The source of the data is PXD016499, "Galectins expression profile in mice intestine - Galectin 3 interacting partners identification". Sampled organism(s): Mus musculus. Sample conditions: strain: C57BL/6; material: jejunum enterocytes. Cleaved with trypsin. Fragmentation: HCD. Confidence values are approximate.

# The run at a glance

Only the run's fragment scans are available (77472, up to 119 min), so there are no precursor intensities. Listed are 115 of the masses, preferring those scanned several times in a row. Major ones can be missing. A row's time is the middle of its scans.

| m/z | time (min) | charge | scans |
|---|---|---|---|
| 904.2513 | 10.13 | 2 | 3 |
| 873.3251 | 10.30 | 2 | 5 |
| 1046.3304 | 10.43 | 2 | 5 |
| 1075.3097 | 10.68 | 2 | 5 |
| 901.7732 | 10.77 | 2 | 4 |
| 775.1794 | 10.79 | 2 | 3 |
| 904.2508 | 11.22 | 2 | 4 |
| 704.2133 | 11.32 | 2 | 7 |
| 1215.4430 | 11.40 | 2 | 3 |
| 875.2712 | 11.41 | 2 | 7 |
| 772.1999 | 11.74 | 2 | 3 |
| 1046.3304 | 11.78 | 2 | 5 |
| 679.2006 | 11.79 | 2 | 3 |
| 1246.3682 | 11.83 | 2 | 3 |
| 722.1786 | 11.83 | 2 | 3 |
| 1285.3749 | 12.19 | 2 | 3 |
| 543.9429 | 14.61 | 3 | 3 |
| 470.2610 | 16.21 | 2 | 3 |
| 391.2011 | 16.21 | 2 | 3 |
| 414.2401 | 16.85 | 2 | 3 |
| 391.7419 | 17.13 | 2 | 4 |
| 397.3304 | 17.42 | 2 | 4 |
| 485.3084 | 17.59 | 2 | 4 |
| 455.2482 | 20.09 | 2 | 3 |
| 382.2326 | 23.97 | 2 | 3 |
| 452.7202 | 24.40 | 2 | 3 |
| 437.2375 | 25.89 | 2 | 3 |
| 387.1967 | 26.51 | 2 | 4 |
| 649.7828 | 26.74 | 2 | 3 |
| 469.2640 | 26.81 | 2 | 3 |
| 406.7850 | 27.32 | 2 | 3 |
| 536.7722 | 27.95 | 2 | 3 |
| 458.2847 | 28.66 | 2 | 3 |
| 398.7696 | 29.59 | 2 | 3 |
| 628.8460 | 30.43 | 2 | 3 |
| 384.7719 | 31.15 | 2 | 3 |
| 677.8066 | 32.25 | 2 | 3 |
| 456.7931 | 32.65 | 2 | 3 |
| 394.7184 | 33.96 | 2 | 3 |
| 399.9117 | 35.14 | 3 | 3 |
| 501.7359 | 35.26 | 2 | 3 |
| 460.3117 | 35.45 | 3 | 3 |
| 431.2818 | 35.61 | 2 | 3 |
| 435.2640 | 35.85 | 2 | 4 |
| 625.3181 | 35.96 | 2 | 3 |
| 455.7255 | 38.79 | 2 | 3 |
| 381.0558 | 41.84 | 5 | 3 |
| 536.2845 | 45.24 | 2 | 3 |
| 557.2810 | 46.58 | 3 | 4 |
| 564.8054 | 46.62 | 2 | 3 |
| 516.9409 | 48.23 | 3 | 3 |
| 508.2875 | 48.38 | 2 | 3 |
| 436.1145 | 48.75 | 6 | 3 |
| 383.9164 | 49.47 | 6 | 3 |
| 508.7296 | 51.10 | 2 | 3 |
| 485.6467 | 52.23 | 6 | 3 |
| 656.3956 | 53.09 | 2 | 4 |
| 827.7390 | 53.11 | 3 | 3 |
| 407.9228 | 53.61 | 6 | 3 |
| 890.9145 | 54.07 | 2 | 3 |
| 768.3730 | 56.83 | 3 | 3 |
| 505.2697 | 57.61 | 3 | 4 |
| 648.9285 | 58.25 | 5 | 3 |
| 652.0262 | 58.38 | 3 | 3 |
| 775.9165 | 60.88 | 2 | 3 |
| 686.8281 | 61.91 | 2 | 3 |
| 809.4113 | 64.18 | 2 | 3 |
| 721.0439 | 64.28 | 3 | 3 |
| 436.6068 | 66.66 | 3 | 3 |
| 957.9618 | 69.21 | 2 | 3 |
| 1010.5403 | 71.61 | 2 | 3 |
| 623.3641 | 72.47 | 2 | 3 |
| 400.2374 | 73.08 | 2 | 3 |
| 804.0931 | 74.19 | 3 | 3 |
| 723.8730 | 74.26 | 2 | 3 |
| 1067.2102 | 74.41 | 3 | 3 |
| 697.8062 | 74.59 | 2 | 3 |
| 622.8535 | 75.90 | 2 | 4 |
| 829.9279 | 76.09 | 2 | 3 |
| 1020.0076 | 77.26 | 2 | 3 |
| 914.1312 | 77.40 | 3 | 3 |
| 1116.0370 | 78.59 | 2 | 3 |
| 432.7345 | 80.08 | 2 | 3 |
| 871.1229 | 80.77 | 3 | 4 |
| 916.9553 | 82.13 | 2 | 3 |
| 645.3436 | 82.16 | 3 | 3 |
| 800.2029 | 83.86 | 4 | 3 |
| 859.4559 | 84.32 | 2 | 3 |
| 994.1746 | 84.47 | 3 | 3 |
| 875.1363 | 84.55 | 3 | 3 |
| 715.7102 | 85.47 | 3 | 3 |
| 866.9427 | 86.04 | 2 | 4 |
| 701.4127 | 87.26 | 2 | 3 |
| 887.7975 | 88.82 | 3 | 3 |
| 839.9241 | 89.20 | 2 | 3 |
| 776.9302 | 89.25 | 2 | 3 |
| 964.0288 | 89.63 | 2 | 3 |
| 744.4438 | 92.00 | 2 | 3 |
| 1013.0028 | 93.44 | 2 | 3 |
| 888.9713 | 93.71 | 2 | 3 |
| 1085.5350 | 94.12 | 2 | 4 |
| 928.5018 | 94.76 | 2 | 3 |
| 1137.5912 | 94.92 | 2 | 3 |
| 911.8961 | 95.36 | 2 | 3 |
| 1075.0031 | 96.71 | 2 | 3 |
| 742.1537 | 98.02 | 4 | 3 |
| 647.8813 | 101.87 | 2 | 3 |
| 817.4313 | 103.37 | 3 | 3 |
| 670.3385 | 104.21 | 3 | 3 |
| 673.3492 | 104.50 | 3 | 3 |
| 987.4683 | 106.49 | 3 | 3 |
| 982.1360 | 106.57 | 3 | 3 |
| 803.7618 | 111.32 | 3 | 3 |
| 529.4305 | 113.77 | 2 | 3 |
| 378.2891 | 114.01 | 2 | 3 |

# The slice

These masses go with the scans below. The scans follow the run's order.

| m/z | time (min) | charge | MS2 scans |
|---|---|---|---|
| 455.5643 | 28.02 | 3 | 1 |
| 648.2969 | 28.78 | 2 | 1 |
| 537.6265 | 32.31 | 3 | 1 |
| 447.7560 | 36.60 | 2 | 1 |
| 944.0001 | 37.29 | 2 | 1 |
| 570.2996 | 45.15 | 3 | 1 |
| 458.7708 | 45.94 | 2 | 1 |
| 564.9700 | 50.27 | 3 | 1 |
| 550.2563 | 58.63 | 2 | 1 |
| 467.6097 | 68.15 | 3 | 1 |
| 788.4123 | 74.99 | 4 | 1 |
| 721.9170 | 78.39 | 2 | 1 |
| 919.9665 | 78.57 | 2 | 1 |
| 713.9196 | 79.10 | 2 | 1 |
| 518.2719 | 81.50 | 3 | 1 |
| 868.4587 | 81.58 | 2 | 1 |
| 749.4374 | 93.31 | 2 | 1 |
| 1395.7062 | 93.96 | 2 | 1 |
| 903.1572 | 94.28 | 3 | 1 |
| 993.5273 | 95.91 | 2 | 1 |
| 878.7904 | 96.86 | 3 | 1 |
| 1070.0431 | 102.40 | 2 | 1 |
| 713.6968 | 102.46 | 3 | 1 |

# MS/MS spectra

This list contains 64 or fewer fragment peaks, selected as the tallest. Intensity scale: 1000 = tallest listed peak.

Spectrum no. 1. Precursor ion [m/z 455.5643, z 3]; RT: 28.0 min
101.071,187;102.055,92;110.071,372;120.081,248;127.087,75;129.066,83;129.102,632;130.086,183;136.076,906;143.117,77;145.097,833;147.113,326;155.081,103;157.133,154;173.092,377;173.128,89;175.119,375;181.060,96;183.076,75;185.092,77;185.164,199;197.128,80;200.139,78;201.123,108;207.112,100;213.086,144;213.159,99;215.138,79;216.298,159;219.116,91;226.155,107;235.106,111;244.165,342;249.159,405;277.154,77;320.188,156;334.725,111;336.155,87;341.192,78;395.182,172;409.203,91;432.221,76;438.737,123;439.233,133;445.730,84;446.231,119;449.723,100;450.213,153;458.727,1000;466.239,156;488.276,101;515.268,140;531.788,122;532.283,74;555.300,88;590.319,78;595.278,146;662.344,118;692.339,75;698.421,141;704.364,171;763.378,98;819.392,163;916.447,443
Peptide: TAYLPDNTEGRK, secure
Identified fragments: 102.055 -> imm E; 129.102 -> y1-H2O; 130.086 -> y1-NH3; 136.076 -> imm Y; 145.097 -> a2; 147.113 -> y1; 155.081 -> b2-H2O; 173.092 -> b2; 185.092 -> int PD-CO; 207.112 -> int AY-CO; 213.086 -> int PD; 235.106 -> int AY; 249.159 -> int YL-CO; 277.154 -> int YL; 336.155 -> b3; 449.723 -> y8-H2O++; 450.213 -> y8-NH3++; 458.727 -> y8++; 515.268 -> y9++; 590.319 -> y5; 704.364 -> y6; 819.392 -> y7; 916.447 -> y8

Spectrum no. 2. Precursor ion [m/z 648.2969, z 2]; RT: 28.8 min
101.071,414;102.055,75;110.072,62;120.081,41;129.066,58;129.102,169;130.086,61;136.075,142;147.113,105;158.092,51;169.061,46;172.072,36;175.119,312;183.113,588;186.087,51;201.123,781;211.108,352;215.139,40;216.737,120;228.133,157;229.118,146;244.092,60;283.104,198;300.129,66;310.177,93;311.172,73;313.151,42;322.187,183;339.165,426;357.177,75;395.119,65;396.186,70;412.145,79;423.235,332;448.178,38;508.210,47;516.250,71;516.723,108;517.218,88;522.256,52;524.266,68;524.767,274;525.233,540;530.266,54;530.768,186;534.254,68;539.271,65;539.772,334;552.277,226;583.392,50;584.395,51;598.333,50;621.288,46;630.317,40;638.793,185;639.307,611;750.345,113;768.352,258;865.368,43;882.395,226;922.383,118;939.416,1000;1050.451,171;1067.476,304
Peptide: EVQGNESETFR, secure
Identified fragments: 101.071 -> imm Q; 102.055 -> a1; 120.081 -> imm F; 158.092 -> y1-NH3; 172.072 -> int GN; 175.119 -> y1; 186.087 -> int QG; 201.123 -> a2; 211.108 -> b2-H2O; 228.133 -> int VQ; 229.118 -> b2; 244.092 -> int NE; 300.129 -> int QGN; 322.187 -> y2; 339.165 -> b3-H2O; 357.177 -> b3; 396.186 -> b4-H2O; 423.235 -> y3; 525.233 -> y9-H2O++; 552.277 -> y4; 639.307 -> y5; 750.345 -> y6-H2O; 768.352 -> y6; 865.368 -> y7-NH3; 882.395 -> y7; 922.383 -> y8-NH3; 939.416 -> y8; 1050.451 -> y9-NH3; 1067.476 -> y9

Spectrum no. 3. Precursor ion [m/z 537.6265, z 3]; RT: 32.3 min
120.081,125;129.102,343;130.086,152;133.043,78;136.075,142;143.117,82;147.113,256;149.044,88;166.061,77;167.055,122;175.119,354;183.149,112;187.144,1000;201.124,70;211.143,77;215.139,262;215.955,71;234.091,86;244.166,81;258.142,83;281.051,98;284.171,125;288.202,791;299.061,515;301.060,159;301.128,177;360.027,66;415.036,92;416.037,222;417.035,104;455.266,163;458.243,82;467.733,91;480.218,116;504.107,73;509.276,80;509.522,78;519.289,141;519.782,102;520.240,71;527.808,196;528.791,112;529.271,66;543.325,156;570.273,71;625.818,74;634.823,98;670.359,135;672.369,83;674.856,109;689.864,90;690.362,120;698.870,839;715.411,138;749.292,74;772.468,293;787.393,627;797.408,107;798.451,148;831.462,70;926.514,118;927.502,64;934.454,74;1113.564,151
Peptide: TLGPVRPTTEQFHK, probable
Identified fragments: 120.081 -> imm F; 129.102 -> y1-H2O; 130.086 -> y1-NH3; 147.113 -> y1; 187.144 -> a2; 215.139 -> b2; 244.166 -> a3; 284.171 -> y2; 670.359 -> y11++; 689.864 -> y12-H2O++; 690.362 -> y12-NH3++; 698.870 -> y12++

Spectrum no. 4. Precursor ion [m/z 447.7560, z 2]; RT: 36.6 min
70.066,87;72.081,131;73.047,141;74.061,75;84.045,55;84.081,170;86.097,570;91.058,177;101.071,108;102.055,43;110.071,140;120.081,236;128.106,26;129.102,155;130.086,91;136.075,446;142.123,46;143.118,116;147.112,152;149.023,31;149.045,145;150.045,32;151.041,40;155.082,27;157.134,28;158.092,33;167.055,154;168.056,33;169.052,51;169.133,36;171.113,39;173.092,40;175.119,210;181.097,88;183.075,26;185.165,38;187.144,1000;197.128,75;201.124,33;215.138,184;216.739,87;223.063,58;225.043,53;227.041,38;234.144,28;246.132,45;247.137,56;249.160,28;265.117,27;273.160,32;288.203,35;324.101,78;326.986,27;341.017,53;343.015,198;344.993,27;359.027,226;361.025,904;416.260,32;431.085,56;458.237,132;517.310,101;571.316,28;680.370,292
Peptide: TLYTQIR, secure
Identified fragments: 74.061 -> a1; 84.045 -> imm Q-NH3; 86.097 -> imm L/I; 101.071 -> imm Q; 136.075 -> imm Y; 158.092 -> y1-NH3; 175.119 -> y1; 187.144 -> a2; 197.128 -> b2-H2O; 215.138 -> b2; 288.203 -> y2; 416.260 -> y3; 517.310 -> y4; 680.370 -> y5

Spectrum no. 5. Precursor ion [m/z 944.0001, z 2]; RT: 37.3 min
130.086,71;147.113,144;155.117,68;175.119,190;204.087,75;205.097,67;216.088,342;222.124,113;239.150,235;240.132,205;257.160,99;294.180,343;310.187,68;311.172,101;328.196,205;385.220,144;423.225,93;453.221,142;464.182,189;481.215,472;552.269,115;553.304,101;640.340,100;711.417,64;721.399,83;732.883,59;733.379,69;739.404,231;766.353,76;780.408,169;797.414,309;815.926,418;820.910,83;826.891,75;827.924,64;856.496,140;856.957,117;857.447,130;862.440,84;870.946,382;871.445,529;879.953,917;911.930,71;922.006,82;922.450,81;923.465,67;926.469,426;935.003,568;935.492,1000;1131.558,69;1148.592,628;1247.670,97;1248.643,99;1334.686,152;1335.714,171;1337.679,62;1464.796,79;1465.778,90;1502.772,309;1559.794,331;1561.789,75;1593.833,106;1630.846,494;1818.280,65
Peptide: KQAGPASVPLRTEEEFK, secure
Identified fragments: 130.086 -> y1-NH3; 147.113 -> y1; 239.150 -> b2-H2O; 240.132 -> b2-NH3; 257.160 -> b2; 294.180 -> y2; 310.187 -> b3-H2O; 311.172 -> b3-NH3; 328.196 -> b3; 385.220 -> b4; 423.225 -> y3; 552.269 -> y4; 553.304 -> b6; 640.340 -> b7; 711.417 -> a8; 721.399 -> b8-H2O; 732.883 -> b14++; 733.379 -> b14++ 13C; 739.404 -> b8; 780.408 -> y14++; 797.414 -> b15++; 815.926 -> y15++; 862.440 -> b16-NH3++; 870.946 -> b16++; 871.445 -> y16-NH3++; 879.953 -> y16++; 935.003 -> precursor-H2O++; 935.492 -> precursor-NH3++; 1131.558 -> y9-NH3; 1148.592 -> y9; 1247.670 -> y10; 1334.686 -> y11; 1335.714 -> b13; 1464.796 -> b14; 1502.772 -> y13; 1559.794 -> y14; 1593.833 -> b15; 1630.846 -> y15

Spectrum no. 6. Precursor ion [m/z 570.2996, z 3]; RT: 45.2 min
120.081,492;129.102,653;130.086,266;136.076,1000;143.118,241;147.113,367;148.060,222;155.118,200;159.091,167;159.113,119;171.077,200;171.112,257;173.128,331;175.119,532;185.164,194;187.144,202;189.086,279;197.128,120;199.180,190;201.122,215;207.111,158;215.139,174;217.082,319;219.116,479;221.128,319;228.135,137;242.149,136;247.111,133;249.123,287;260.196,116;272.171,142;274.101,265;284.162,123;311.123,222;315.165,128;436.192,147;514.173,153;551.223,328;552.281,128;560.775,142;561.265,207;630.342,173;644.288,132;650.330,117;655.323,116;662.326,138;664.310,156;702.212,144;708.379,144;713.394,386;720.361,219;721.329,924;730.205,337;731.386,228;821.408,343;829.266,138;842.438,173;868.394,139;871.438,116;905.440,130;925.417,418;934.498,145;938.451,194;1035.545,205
Peptide: M(ox)VSVQITLTNTSDRK, secure
Identified fragments: 129.102 -> y1-H2O; 130.086 -> y1-NH3; 147.113 -> y1; 219.116 -> a2; 247.111 -> b2; 561.265 -> b5; 720.361 -> y6; 821.408 -> y7; 934.498 -> y8; 1035.545 -> y9
Likely interfering peptide: TDGFGIDTC(cam)R (2+), giving 175.119 -> y1; 217.082 -> b2; 274.101 -> b3; 551.223 -> y4; 664.310 -> y5; 721.329 -> y6; 868.394 -> y7; 925.417 -> y8

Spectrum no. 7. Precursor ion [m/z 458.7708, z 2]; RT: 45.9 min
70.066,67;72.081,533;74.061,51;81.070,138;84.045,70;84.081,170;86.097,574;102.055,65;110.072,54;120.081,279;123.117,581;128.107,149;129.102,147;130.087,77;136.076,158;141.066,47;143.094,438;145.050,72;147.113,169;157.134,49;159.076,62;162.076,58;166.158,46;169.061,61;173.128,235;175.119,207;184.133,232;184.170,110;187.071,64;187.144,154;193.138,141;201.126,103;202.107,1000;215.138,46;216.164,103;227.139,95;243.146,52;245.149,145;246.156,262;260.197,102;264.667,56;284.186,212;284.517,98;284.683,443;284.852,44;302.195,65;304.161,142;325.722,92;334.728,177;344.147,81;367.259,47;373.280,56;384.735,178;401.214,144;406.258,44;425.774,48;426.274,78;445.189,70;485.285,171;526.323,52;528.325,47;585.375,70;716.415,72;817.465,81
Peptide: VTDDIIIK, secure
Identified fragments: 72.081 -> imm V; 74.061 -> imm T; 84.081 -> imm K-NH3; 86.097 -> imm L/I; 129.102 -> y1-H2O; 130.087 -> y1-NH3; 147.113 -> y1; 173.128 -> a2; 260.197 -> y2; 344.147 -> int DDI; 373.280 -> y3; 445.189 -> int TDDI; 716.415 -> y6; 817.465 -> y7

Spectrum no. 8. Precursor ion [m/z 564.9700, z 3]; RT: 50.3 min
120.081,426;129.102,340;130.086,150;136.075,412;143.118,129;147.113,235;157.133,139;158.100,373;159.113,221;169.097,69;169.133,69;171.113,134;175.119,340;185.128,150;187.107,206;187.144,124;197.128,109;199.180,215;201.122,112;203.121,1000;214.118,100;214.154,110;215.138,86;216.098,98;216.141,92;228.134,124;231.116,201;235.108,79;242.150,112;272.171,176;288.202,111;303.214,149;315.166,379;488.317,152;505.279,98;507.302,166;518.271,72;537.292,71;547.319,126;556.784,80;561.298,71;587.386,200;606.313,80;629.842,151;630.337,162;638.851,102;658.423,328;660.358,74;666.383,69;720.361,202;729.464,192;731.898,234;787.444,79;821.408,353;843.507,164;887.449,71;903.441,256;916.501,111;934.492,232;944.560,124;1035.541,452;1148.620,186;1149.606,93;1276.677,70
Relative to scan 6, this peptide measures about 15.99 Da lighter. The peaks in common include scan 6's y1, y6, y7, y8 and y9. Moved by the same mass: that scan's b2 to 231.116.
Peptide: MVSVQITLTNTSDRK, secure
Identified fragments: 129.102 -> y1-H2O; 130.086 -> y1-NH3; 147.113 -> y1; 203.121 -> a2; 231.116 -> b2; 303.214 -> y2; 315.166 -> int SVQ; 505.279 -> y4; 518.271 -> y9++; 606.313 -> y5; 629.842 -> y11-H2O++; 630.337 -> y11-NH3++; 638.851 -> y11++; 720.361 -> y6; 731.898 -> y13++; 821.408 -> y7; 916.501 -> y8-H2O; 934.492 -> y8; 1035.541 -> y9; 1148.620 -> y10; 1276.677 -> y11
Likely interfering peptide: LATNAAVTVLR (2+), giving 175.119 -> y1; 185.128 -> b2; 288.202 -> y2; 488.317 -> y4; 587.386 -> y5; 658.423 -> y6; 729.464 -> y7; 843.507 -> y8

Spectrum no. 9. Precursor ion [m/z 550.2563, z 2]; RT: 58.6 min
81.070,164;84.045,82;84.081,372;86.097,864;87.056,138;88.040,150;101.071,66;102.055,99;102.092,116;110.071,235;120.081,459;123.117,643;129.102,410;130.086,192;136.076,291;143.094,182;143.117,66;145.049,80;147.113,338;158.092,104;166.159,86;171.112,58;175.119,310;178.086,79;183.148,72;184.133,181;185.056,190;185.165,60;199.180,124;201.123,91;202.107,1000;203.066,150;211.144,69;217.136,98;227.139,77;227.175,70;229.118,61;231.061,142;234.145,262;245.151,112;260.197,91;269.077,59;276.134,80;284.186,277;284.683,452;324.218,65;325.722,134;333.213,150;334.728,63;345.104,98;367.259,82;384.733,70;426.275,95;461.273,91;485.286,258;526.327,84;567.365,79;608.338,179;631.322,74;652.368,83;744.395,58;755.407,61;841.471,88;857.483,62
Peptide: DDNFFQVSK, secure
Identified fragments: 84.045 -> imm Q-NH3; 84.081 -> imm K-NH3; 87.056 -> imm N; 88.040 -> a1; 101.071 -> imm Q; 120.081 -> imm F; 129.102 -> y1-H2O; 130.086 -> y1-NH3; 147.113 -> y1; 203.066 -> a2; 231.061 -> b2; 234.145 -> y2; 333.213 -> y3; 345.104 -> b3; 461.273 -> y4; 608.338 -> y5; 755.407 -> y6

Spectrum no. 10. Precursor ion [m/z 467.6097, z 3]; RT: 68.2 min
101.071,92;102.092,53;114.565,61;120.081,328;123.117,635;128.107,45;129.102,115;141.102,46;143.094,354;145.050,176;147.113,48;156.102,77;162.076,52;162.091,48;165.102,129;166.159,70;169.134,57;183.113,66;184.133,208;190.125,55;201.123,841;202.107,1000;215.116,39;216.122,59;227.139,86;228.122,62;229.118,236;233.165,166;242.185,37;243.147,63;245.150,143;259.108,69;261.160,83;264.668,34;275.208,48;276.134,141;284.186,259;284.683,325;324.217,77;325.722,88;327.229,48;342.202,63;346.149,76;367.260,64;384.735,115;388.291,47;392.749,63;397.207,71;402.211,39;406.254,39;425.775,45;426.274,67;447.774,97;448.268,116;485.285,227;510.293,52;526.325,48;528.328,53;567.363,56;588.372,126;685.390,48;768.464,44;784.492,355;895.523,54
Peptide: DLLFQPVAELKK, secure
Identified fragments: 101.071 -> imm Q; 120.081 -> imm F; 129.102 -> y1-H2O; 147.113 -> y1; 201.123 -> a2; 229.118 -> b2; 275.208 -> y2; 342.202 -> b3; 388.291 -> y3; 392.749 -> y7++; 397.207 -> int PVAE; 447.774 -> y8-H2O++; 448.268 -> y8-NH3++; 510.293 -> int PVAEL; 588.372 -> y5; 784.492 -> y7; 895.523 -> y8-NH3

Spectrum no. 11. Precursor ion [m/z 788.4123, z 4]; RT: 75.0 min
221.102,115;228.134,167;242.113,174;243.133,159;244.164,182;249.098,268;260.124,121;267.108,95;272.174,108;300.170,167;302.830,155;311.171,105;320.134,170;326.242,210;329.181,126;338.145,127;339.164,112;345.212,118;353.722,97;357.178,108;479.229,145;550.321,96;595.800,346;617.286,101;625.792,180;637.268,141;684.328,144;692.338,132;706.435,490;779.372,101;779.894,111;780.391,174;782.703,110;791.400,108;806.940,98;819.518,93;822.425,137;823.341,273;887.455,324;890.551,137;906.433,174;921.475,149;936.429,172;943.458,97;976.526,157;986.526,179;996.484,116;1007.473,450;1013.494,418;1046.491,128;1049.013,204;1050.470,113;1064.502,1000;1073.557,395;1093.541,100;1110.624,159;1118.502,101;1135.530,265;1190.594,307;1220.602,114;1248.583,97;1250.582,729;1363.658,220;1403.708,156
Peptide: no confident match

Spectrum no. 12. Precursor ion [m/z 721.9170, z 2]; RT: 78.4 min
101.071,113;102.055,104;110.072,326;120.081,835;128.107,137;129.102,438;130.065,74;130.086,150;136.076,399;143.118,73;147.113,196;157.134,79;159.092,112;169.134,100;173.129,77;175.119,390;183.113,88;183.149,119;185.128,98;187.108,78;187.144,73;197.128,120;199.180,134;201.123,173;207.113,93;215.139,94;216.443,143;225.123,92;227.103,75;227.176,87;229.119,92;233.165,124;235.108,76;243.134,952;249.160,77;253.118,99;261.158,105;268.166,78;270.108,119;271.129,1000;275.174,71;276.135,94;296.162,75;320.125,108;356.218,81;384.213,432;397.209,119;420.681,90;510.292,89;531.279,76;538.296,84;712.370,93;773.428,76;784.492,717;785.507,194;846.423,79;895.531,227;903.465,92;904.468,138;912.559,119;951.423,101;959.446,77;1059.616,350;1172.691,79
Peptide: (ac)-DLLFQPVAELKK, outside chance
Identified fragments: 101.071 -> imm Q; 102.055 -> imm E; 120.081 -> imm F; 129.102 -> y1-H2O; 130.086 -> y1-NH3; 147.113 -> y1; 169.134 -> int PV-CO; 197.128 -> int PV; 199.180 -> int LL-CO; 227.176 -> int LL; 233.165 -> int LF-CO; 243.134 -> a2; 253.118 -> b2-H2O; 261.158 -> int LF; 268.166 -> int PVA; 271.129 -> b2; 276.135 -> int FQ; 356.218 -> a3; 384.213 -> b3; 397.209 -> int PVAE; 510.292 -> int PVAEL; 531.279 -> b4; 784.492 -> y7; 895.531 -> y8-NH3; 912.559 -> y8; 1059.616 -> y9; 1172.691 -> y10

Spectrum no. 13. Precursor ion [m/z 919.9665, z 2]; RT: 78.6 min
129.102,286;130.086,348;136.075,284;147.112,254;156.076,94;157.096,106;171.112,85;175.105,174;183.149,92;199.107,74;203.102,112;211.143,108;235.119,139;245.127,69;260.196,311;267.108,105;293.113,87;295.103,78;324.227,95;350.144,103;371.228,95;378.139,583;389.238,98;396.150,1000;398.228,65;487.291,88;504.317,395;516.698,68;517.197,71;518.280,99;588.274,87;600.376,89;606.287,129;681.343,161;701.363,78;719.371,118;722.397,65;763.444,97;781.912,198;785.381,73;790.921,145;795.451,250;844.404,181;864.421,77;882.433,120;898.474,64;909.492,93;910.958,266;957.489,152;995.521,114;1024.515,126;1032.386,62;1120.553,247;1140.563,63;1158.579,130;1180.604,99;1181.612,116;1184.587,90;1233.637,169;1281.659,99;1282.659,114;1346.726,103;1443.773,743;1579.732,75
Peptide: EEHPLLYLYYEELK, secure
Identified fragments: 129.102 -> y1-H2O; 130.086 -> y1-NH3; 136.075 -> imm Y; 147.112 -> y1; 183.149 -> int PL-CO; 211.143 -> int PL; 235.119 -> int HP; 260.196 -> y2; 267.108 -> int EH; 293.113 -> int YE; 324.227 -> int PLL; 371.228 -> y3-H2O; 378.139 -> b3-H2O; 389.238 -> y3; 396.150 -> b3; 487.291 -> int PLLY; 518.280 -> y4; 588.274 -> b5-H2O; 600.376 -> int PLLYL; 606.287 -> b5; 681.343 -> y5; 701.363 -> b6-H2O; 719.371 -> b6; 722.397 -> y11++; 781.912 -> y12-H2O++; 790.921 -> y12++; 844.404 -> y6; 864.421 -> b7-H2O; 882.433 -> b7; 910.958 -> precursor-H2O++; 957.489 -> y7; 995.521 -> b8; 1120.553 -> y8; 1140.563 -> b9-H2O; 1158.579 -> b9; 1233.637 -> y9; 1346.726 -> y10; 1443.773 -> y11; 1579.732 -> b12

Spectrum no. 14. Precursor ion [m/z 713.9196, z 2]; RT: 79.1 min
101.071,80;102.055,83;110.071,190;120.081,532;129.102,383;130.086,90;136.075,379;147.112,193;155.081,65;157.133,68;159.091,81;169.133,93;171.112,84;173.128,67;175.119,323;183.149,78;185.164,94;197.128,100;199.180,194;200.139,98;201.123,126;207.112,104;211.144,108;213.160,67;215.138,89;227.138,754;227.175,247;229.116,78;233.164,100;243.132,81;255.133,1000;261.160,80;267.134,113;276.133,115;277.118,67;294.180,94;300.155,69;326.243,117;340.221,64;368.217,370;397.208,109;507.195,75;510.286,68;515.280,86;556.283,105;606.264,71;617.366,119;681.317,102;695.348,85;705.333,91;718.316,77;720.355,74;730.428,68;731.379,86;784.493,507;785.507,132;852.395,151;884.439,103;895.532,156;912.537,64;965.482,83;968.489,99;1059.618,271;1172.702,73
Peptide: (+26)-DLLFQPVAELKK, outside chance
Identified fragments: 101.071 -> imm Q; 102.055 -> imm E; 120.081 -> imm F; 129.102 -> y1-H2O; 130.086 -> y1-NH3; 147.112 -> y1; 169.133 -> int PV-CO; 171.112 -> int VA; 197.128 -> int PV; 199.180 -> int LL-CO; 215.138 -> int EL-CO; 227.138 -> a2; 227.175 -> int LL; 233.164 -> int LF-CO; 243.132 -> int EL; 255.133 -> b2; 261.160 -> int LF; 276.133 -> int FQ; 300.155 -> int VAE; 340.221 -> a3; 368.217 -> b3; 397.208 -> int PVAE; 515.280 -> b4; 784.493 -> y7; 1059.618 -> y9; 1172.702 -> y10

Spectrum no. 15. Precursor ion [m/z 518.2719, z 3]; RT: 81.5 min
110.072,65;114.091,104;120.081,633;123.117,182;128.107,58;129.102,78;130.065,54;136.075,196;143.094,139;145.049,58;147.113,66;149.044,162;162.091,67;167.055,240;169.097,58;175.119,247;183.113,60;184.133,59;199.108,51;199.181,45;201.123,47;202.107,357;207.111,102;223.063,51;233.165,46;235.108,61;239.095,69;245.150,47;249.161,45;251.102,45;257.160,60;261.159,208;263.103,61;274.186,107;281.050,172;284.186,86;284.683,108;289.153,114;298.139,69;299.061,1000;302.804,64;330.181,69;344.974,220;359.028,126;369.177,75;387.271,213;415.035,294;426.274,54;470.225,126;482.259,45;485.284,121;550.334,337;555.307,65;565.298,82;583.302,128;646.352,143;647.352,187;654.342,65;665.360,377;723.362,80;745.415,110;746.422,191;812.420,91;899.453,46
Peptide: TPAEALASFDYIVR, secure
Identified fragments: 120.081 -> imm F; 136.075 -> imm Y; 175.119 -> y1; 199.108 -> b2; 257.160 -> y2-NH3; 274.186 -> y2; 298.139 -> int PAE; 369.177 -> int PAEA; 387.271 -> y3; 470.225 -> b5; 482.259 -> int PAEAL; 550.334 -> y4; 565.298 -> b6-H2O; 583.302 -> b6; 647.352 -> y5-H2O; 654.342 -> b7; 665.360 -> y5; 723.362 -> b8-H2O; 812.420 -> y6; 899.453 -> y7

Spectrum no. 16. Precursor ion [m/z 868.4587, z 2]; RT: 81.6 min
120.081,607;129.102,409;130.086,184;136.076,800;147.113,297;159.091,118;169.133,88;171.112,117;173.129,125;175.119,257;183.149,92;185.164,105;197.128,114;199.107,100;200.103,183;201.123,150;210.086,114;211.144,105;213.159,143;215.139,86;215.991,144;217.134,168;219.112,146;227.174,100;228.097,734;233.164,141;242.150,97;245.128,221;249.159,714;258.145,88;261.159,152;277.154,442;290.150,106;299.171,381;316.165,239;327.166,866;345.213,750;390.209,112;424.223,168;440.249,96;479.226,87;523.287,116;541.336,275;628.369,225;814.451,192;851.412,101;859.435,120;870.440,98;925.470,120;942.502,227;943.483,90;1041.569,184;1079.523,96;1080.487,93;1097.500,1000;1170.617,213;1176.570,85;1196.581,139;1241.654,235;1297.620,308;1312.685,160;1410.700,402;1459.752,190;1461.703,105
Peptide: YIFAAEVQWSPVPTK, secure
Identified fragments: 120.081 -> imm F; 129.102 -> y1-H2O; 130.086 -> y1-NH3; 136.076 -> imm Y; 147.113 -> y1; 159.091 -> imm W; 169.133 -> int PV-CO; 171.112 -> int PT-CO; 197.128 -> int PV; 199.107 -> int PT; 219.112 -> int FA; 233.164 -> int IF-CO; 249.159 -> a2; 261.159 -> int IF; 277.154 -> b2; 290.150 -> int FAA; 345.213 -> y3; 424.223 -> b3; 541.336 -> y5; 628.369 -> y6; 814.451 -> y7; 925.470 -> y8-NH3; 942.502 -> y8; 1041.569 -> y9; 1170.617 -> y10; 1241.654 -> y11; 1312.685 -> y12; 1459.752 -> y13

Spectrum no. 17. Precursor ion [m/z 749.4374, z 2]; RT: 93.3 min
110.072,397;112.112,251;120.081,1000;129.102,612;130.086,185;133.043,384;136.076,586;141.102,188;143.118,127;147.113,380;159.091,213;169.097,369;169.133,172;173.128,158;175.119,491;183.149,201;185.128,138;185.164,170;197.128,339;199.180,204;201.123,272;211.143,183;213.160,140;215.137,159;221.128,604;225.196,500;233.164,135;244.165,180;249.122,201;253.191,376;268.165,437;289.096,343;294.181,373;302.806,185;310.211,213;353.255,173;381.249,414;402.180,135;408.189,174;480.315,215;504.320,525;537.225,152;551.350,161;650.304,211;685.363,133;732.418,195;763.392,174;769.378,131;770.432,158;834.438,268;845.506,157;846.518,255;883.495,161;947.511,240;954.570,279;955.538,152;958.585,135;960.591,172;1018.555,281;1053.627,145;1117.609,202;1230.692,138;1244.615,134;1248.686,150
Peptide: APVLVALALIEGGM(ox)K, secure
Identified fragments: 129.102 -> y1-H2O; 130.086 -> y1-NH3; 141.102 -> a2; 147.113 -> y1; 169.097 -> b2; 268.165 -> b3; 310.211 -> int PVL; 353.255 -> a4; 381.249 -> b4; 408.189 -> y4; 480.315 -> b5; 537.225 -> y5; 551.350 -> b6; 650.304 -> y6; 763.392 -> y7; 770.432 -> y8-CH4SO; 834.438 -> y8; 947.511 -> y9; 1018.555 -> y10; 1053.627 -> y11-CH4SO; 1117.609 -> y11; 1230.692 -> y12

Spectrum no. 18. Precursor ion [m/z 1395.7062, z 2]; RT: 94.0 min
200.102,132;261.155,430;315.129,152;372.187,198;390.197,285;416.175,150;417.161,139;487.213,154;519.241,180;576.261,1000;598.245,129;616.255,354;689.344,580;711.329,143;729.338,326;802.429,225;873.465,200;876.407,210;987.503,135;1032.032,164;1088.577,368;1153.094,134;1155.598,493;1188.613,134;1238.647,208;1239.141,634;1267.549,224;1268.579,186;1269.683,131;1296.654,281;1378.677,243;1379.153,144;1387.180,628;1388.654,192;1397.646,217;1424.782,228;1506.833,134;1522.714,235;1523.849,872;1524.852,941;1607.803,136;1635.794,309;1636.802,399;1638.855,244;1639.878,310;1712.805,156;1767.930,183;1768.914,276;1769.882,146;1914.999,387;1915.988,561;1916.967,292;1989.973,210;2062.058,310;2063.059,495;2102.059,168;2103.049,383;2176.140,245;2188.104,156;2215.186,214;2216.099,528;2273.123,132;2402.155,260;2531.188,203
Peptide: AQDTAELFFEDVRLPANALLGEENK, secure
Identified fragments: 200.102 -> b2; 261.155 -> y2; 315.129 -> b3; 372.187 -> y3-H2O; 390.197 -> y3; 416.175 -> b4; 417.161 -> int DTAE; 487.213 -> b5; 519.241 -> y4; 576.261 -> y5; 598.245 -> b6-H2O; 616.255 -> b6; 689.344 -> y6; 711.329 -> b7-H2O; 729.338 -> b7; 802.429 -> y7; 873.465 -> y8; 876.407 -> b8; 987.503 -> y9; 1155.598 -> y11; 1238.647 -> y22++; 1267.549 -> b11; 1387.180 -> precursor-NH3++; 1424.782 -> y13; 1506.833 -> y14-NH3; 1522.714 -> b13; 1523.849 -> y14; 1524.852 -> y14 13C; 1607.803 -> a14; 1635.794 -> b14; 1636.802 -> b14 13C; 1767.930 -> y16; 1914.999 -> y17; 1915.988 -> y17 13C; 2062.058 -> y18; 2063.059 -> y18 13C; 2102.059 -> b19; 2103.049 -> b19 13C

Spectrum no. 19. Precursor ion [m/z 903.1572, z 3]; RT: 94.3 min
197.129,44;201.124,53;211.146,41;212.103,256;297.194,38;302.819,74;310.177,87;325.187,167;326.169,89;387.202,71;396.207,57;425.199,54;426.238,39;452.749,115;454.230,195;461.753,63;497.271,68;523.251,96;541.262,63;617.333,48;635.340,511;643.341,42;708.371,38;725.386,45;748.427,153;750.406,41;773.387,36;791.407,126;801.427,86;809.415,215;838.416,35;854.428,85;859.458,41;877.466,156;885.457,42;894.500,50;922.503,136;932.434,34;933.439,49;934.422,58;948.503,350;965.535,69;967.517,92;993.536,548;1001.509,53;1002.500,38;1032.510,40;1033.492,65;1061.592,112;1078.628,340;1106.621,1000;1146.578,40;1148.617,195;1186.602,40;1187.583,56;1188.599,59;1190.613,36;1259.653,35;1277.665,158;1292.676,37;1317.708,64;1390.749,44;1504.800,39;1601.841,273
Peptide: RISTYSTIAIPNIESIAELPLDYK, secure
Identified fragments: 201.124 -> int IS; 211.146 -> int IP; 212.103 -> int PN; 310.177 -> y2; 325.187 -> int IPN; 326.169 -> int PLD; 396.207 -> b7-H2O++; 425.199 -> y3; 452.749 -> b8-H2O++; 454.230 -> int PNIE; 461.753 -> b8++; 497.271 -> b9++; 541.262 -> int PNIES; 617.333 -> y5-H2O; 635.340 -> y5; 708.371 -> b6; 748.427 -> y6; 791.407 -> b7-H2O; 801.427 -> y14++; 809.415 -> b7; 859.458 -> y7-H2O; 877.466 -> y7; 894.500 -> a8; 922.503 -> b8; 948.503 -> y8; 993.536 -> b9; 1061.592 -> y9; 1078.628 -> a10; 1106.621 -> b10; 1148.617 -> y10; 1259.653 -> y11-H2O; 1277.665 -> y11; 1317.708 -> b12; 1390.749 -> y12; 1504.800 -> y13; 1601.841 -> y14

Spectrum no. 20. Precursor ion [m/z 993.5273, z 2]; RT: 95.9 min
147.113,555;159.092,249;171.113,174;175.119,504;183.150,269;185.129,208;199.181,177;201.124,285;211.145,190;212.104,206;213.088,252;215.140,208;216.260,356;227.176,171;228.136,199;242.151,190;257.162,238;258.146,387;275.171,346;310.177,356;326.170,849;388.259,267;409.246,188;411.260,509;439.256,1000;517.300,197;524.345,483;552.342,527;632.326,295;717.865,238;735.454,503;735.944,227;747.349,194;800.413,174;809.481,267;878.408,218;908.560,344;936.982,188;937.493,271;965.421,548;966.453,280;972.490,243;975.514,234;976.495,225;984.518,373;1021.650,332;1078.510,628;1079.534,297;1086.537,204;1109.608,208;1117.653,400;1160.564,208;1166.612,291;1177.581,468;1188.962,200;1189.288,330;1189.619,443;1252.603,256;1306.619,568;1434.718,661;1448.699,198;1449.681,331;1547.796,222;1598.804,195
Peptide: LPDLIKEVLSMDDEIQK, secure
Identified fragments: 147.113 -> y1; 183.150 -> a2; 199.181 -> int LI-CO; 201.124 -> int LS; 211.145 -> b2; 213.088 -> int PD; 227.176 -> int LI; 242.151 -> int IQ; 257.162 -> y2-H2O; 258.146 -> y2-NH3; 275.171 -> y2; 326.170 -> b3; 388.259 -> y3; 411.260 -> a4; 439.256 -> b4; 517.300 -> y4; 524.345 -> a5; 552.342 -> b5; 632.326 -> y5; 717.865 -> y12++; 747.349 -> y6; 809.481 -> b7; 878.408 -> y7; 908.560 -> b8; 936.982 -> y16++; 965.421 -> y8; 984.518 -> precursor-H2O++; 1078.510 -> y9; 1160.564 -> y10-NH3; 1177.581 -> y10; 1306.619 -> y11; 1434.718 -> y12; 1547.796 -> y13; 1598.804 -> b14

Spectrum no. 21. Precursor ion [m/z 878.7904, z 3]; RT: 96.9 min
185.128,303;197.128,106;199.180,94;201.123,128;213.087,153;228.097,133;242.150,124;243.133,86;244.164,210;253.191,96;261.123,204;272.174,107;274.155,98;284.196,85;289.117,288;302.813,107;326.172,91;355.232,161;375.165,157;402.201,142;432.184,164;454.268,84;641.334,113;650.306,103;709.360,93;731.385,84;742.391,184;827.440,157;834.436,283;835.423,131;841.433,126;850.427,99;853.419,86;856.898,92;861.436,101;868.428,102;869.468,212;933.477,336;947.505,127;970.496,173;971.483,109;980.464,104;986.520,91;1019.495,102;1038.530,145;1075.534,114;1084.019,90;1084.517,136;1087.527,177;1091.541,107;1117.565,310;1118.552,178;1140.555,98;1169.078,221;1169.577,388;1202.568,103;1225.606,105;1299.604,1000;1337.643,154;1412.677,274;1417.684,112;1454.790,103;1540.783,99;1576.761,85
Peptide: ALIGLEGDPDLKLPDFSYC(cam)ILER, secure
Identified fragments: 185.128 -> b2; 284.196 -> int LIG; 326.172 -> int PDL; 355.232 -> b4; 454.268 -> int PDLK; 650.306 -> y10++; 827.440 -> y13++; 835.423 -> y6-H2O; 853.419 -> y6; 933.477 -> y15++; 1019.495 -> y17++; 1084.019 -> y18++; 1084.517 -> y18++ 13C; 1087.527 -> y8; 1140.555 -> y19++; 1169.078 -> y20++; 1169.577 -> y20++ 13C; 1202.568 -> y9; 1225.606 -> y21++; 1299.604 -> y10; 1412.677 -> y11; 1540.783 -> y12

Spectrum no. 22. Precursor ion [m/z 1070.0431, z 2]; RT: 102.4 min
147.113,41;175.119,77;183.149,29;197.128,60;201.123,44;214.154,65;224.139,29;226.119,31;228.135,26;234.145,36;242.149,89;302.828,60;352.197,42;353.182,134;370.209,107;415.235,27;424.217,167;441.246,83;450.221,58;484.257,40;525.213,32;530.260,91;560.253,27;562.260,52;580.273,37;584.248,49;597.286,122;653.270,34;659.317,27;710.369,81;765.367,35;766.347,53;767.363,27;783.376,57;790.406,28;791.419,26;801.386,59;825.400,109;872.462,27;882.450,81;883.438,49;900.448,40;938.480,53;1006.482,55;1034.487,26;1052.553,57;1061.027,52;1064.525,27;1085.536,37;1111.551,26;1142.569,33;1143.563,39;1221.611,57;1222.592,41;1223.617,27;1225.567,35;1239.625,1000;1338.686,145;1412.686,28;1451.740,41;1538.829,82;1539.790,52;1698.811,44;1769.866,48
Peptide: QLQAC(cam)SLVPGFIDIFSESK, secure
Identified fragments: 147.113 -> y1; 197.128 -> int VP; 201.123 -> int SL; 214.154 -> a2; 224.139 -> b2-H2O; 234.145 -> y2; 242.149 -> b2; 352.197 -> b3-H2O; 353.182 -> b3-NH3; 370.209 -> b3; 415.235 -> int PGFI; 424.217 -> b4-NH3; 441.246 -> b4; 450.221 -> y4; 530.260 -> int PGFID; 580.273 -> y5-NH3; 584.248 -> b5-NH3; 597.286 -> y5; 710.369 -> y6; 783.376 -> b7-H2O; 801.386 -> b7; 825.400 -> y7; 872.462 -> a8; 882.450 -> b8-H2O; 883.438 -> b8-NH3; 900.448 -> b8; 938.480 -> y8; 1061.027 -> precursor-H2O++; 1085.536 -> y9; 1142.569 -> y10; 1143.563 -> y10 13C; 1221.611 -> y11-H2O; 1222.592 -> y11-NH3; 1239.625 -> y11; 1338.686 -> y12; 1412.686 -> b13-NH3; 1538.829 -> y14; 1698.811 -> y15; 1769.866 -> y16

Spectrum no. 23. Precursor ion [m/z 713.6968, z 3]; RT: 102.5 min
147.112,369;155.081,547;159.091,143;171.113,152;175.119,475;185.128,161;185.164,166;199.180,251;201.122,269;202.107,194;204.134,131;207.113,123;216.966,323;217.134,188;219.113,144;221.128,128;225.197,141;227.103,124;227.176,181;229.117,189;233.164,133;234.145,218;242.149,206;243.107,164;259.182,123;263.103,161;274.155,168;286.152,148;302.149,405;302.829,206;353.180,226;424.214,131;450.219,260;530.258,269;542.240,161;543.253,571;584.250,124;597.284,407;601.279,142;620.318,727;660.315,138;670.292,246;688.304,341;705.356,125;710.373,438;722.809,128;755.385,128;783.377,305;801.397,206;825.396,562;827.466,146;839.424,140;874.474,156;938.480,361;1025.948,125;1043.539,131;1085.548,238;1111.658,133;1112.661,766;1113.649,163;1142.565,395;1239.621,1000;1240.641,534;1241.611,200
Same neutral mass as scan 22, in a different charge state and at about the same time. The peaks in common include scan 22's y4, y5, y6, y7, y8, y9, y10 and y11.
Peptide: QLQAC(cam)SLVPGFIDIFSESK, secure
Identified fragments: 147.112 -> y1; 155.081 -> int PG; 201.122 -> int SL; 229.117 -> int ID; 234.145 -> y2; 242.149 -> b2; 302.149 -> int PGF; 353.180 -> b3-NH3; 424.214 -> b4-NH3; 450.219 -> y4; 530.258 -> int PGFID; 584.250 -> b5-NH3; 597.284 -> y5; 601.279 -> b5; 620.318 -> y11++; 660.315 -> a6; 670.292 -> b6-H2O; 688.304 -> b6; 710.373 -> y6; 783.377 -> b7-H2O; 801.397 -> b7; 825.396 -> y7; 938.480 -> y8; 1085.548 -> y9; 1142.565 -> y10; 1239.621 -> y11

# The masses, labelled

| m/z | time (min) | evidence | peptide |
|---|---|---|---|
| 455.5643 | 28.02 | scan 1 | TAYLPDNTEGRK |
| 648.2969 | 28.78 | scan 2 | EVQGNESETFR |
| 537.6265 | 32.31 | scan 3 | TLGPVRPTTEQFHK |
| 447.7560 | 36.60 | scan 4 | TLYTQIR |
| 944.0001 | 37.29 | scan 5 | KQAGPASVPLRTEEEFK |
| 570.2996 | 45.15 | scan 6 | M(ox)VSVQITLTNTSDRK |
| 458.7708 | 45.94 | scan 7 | VTDDIIIK |
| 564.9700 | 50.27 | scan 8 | MVSVQITLTNTSDRK |
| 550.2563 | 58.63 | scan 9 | DDNFFQVSK |
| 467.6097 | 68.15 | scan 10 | DLLFQPVAELKK |
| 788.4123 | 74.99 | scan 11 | not assigned |
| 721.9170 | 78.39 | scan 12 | (ac)-DLLFQPVAELKK (only a guess) |
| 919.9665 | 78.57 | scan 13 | EEHPLLYLYYEELK |
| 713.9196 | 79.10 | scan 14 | (+26)-DLLFQPVAELKK (only a guess) |
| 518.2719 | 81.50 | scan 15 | TPAEALASFDYIVR |
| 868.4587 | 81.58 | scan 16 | YIFAAEVQWSPVPTK |
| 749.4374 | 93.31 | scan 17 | APVLVALALIEGGM(ox)K |
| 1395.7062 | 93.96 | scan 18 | AQDTAELFFEDVRLPANALLGEENK |
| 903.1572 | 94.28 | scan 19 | RISTYSTIAIPNIESIAELPLDYK |
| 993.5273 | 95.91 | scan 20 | LPDLIKEVLSMDDEIQK |
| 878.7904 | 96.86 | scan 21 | ALIGLEGDPDLKLPDFSYC(cam)ILER |
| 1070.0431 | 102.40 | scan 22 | QLQAC(cam)SLVPGFIDIFSESK |
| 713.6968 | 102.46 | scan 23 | QLQAC(cam)SLVPGFIDIFSESK |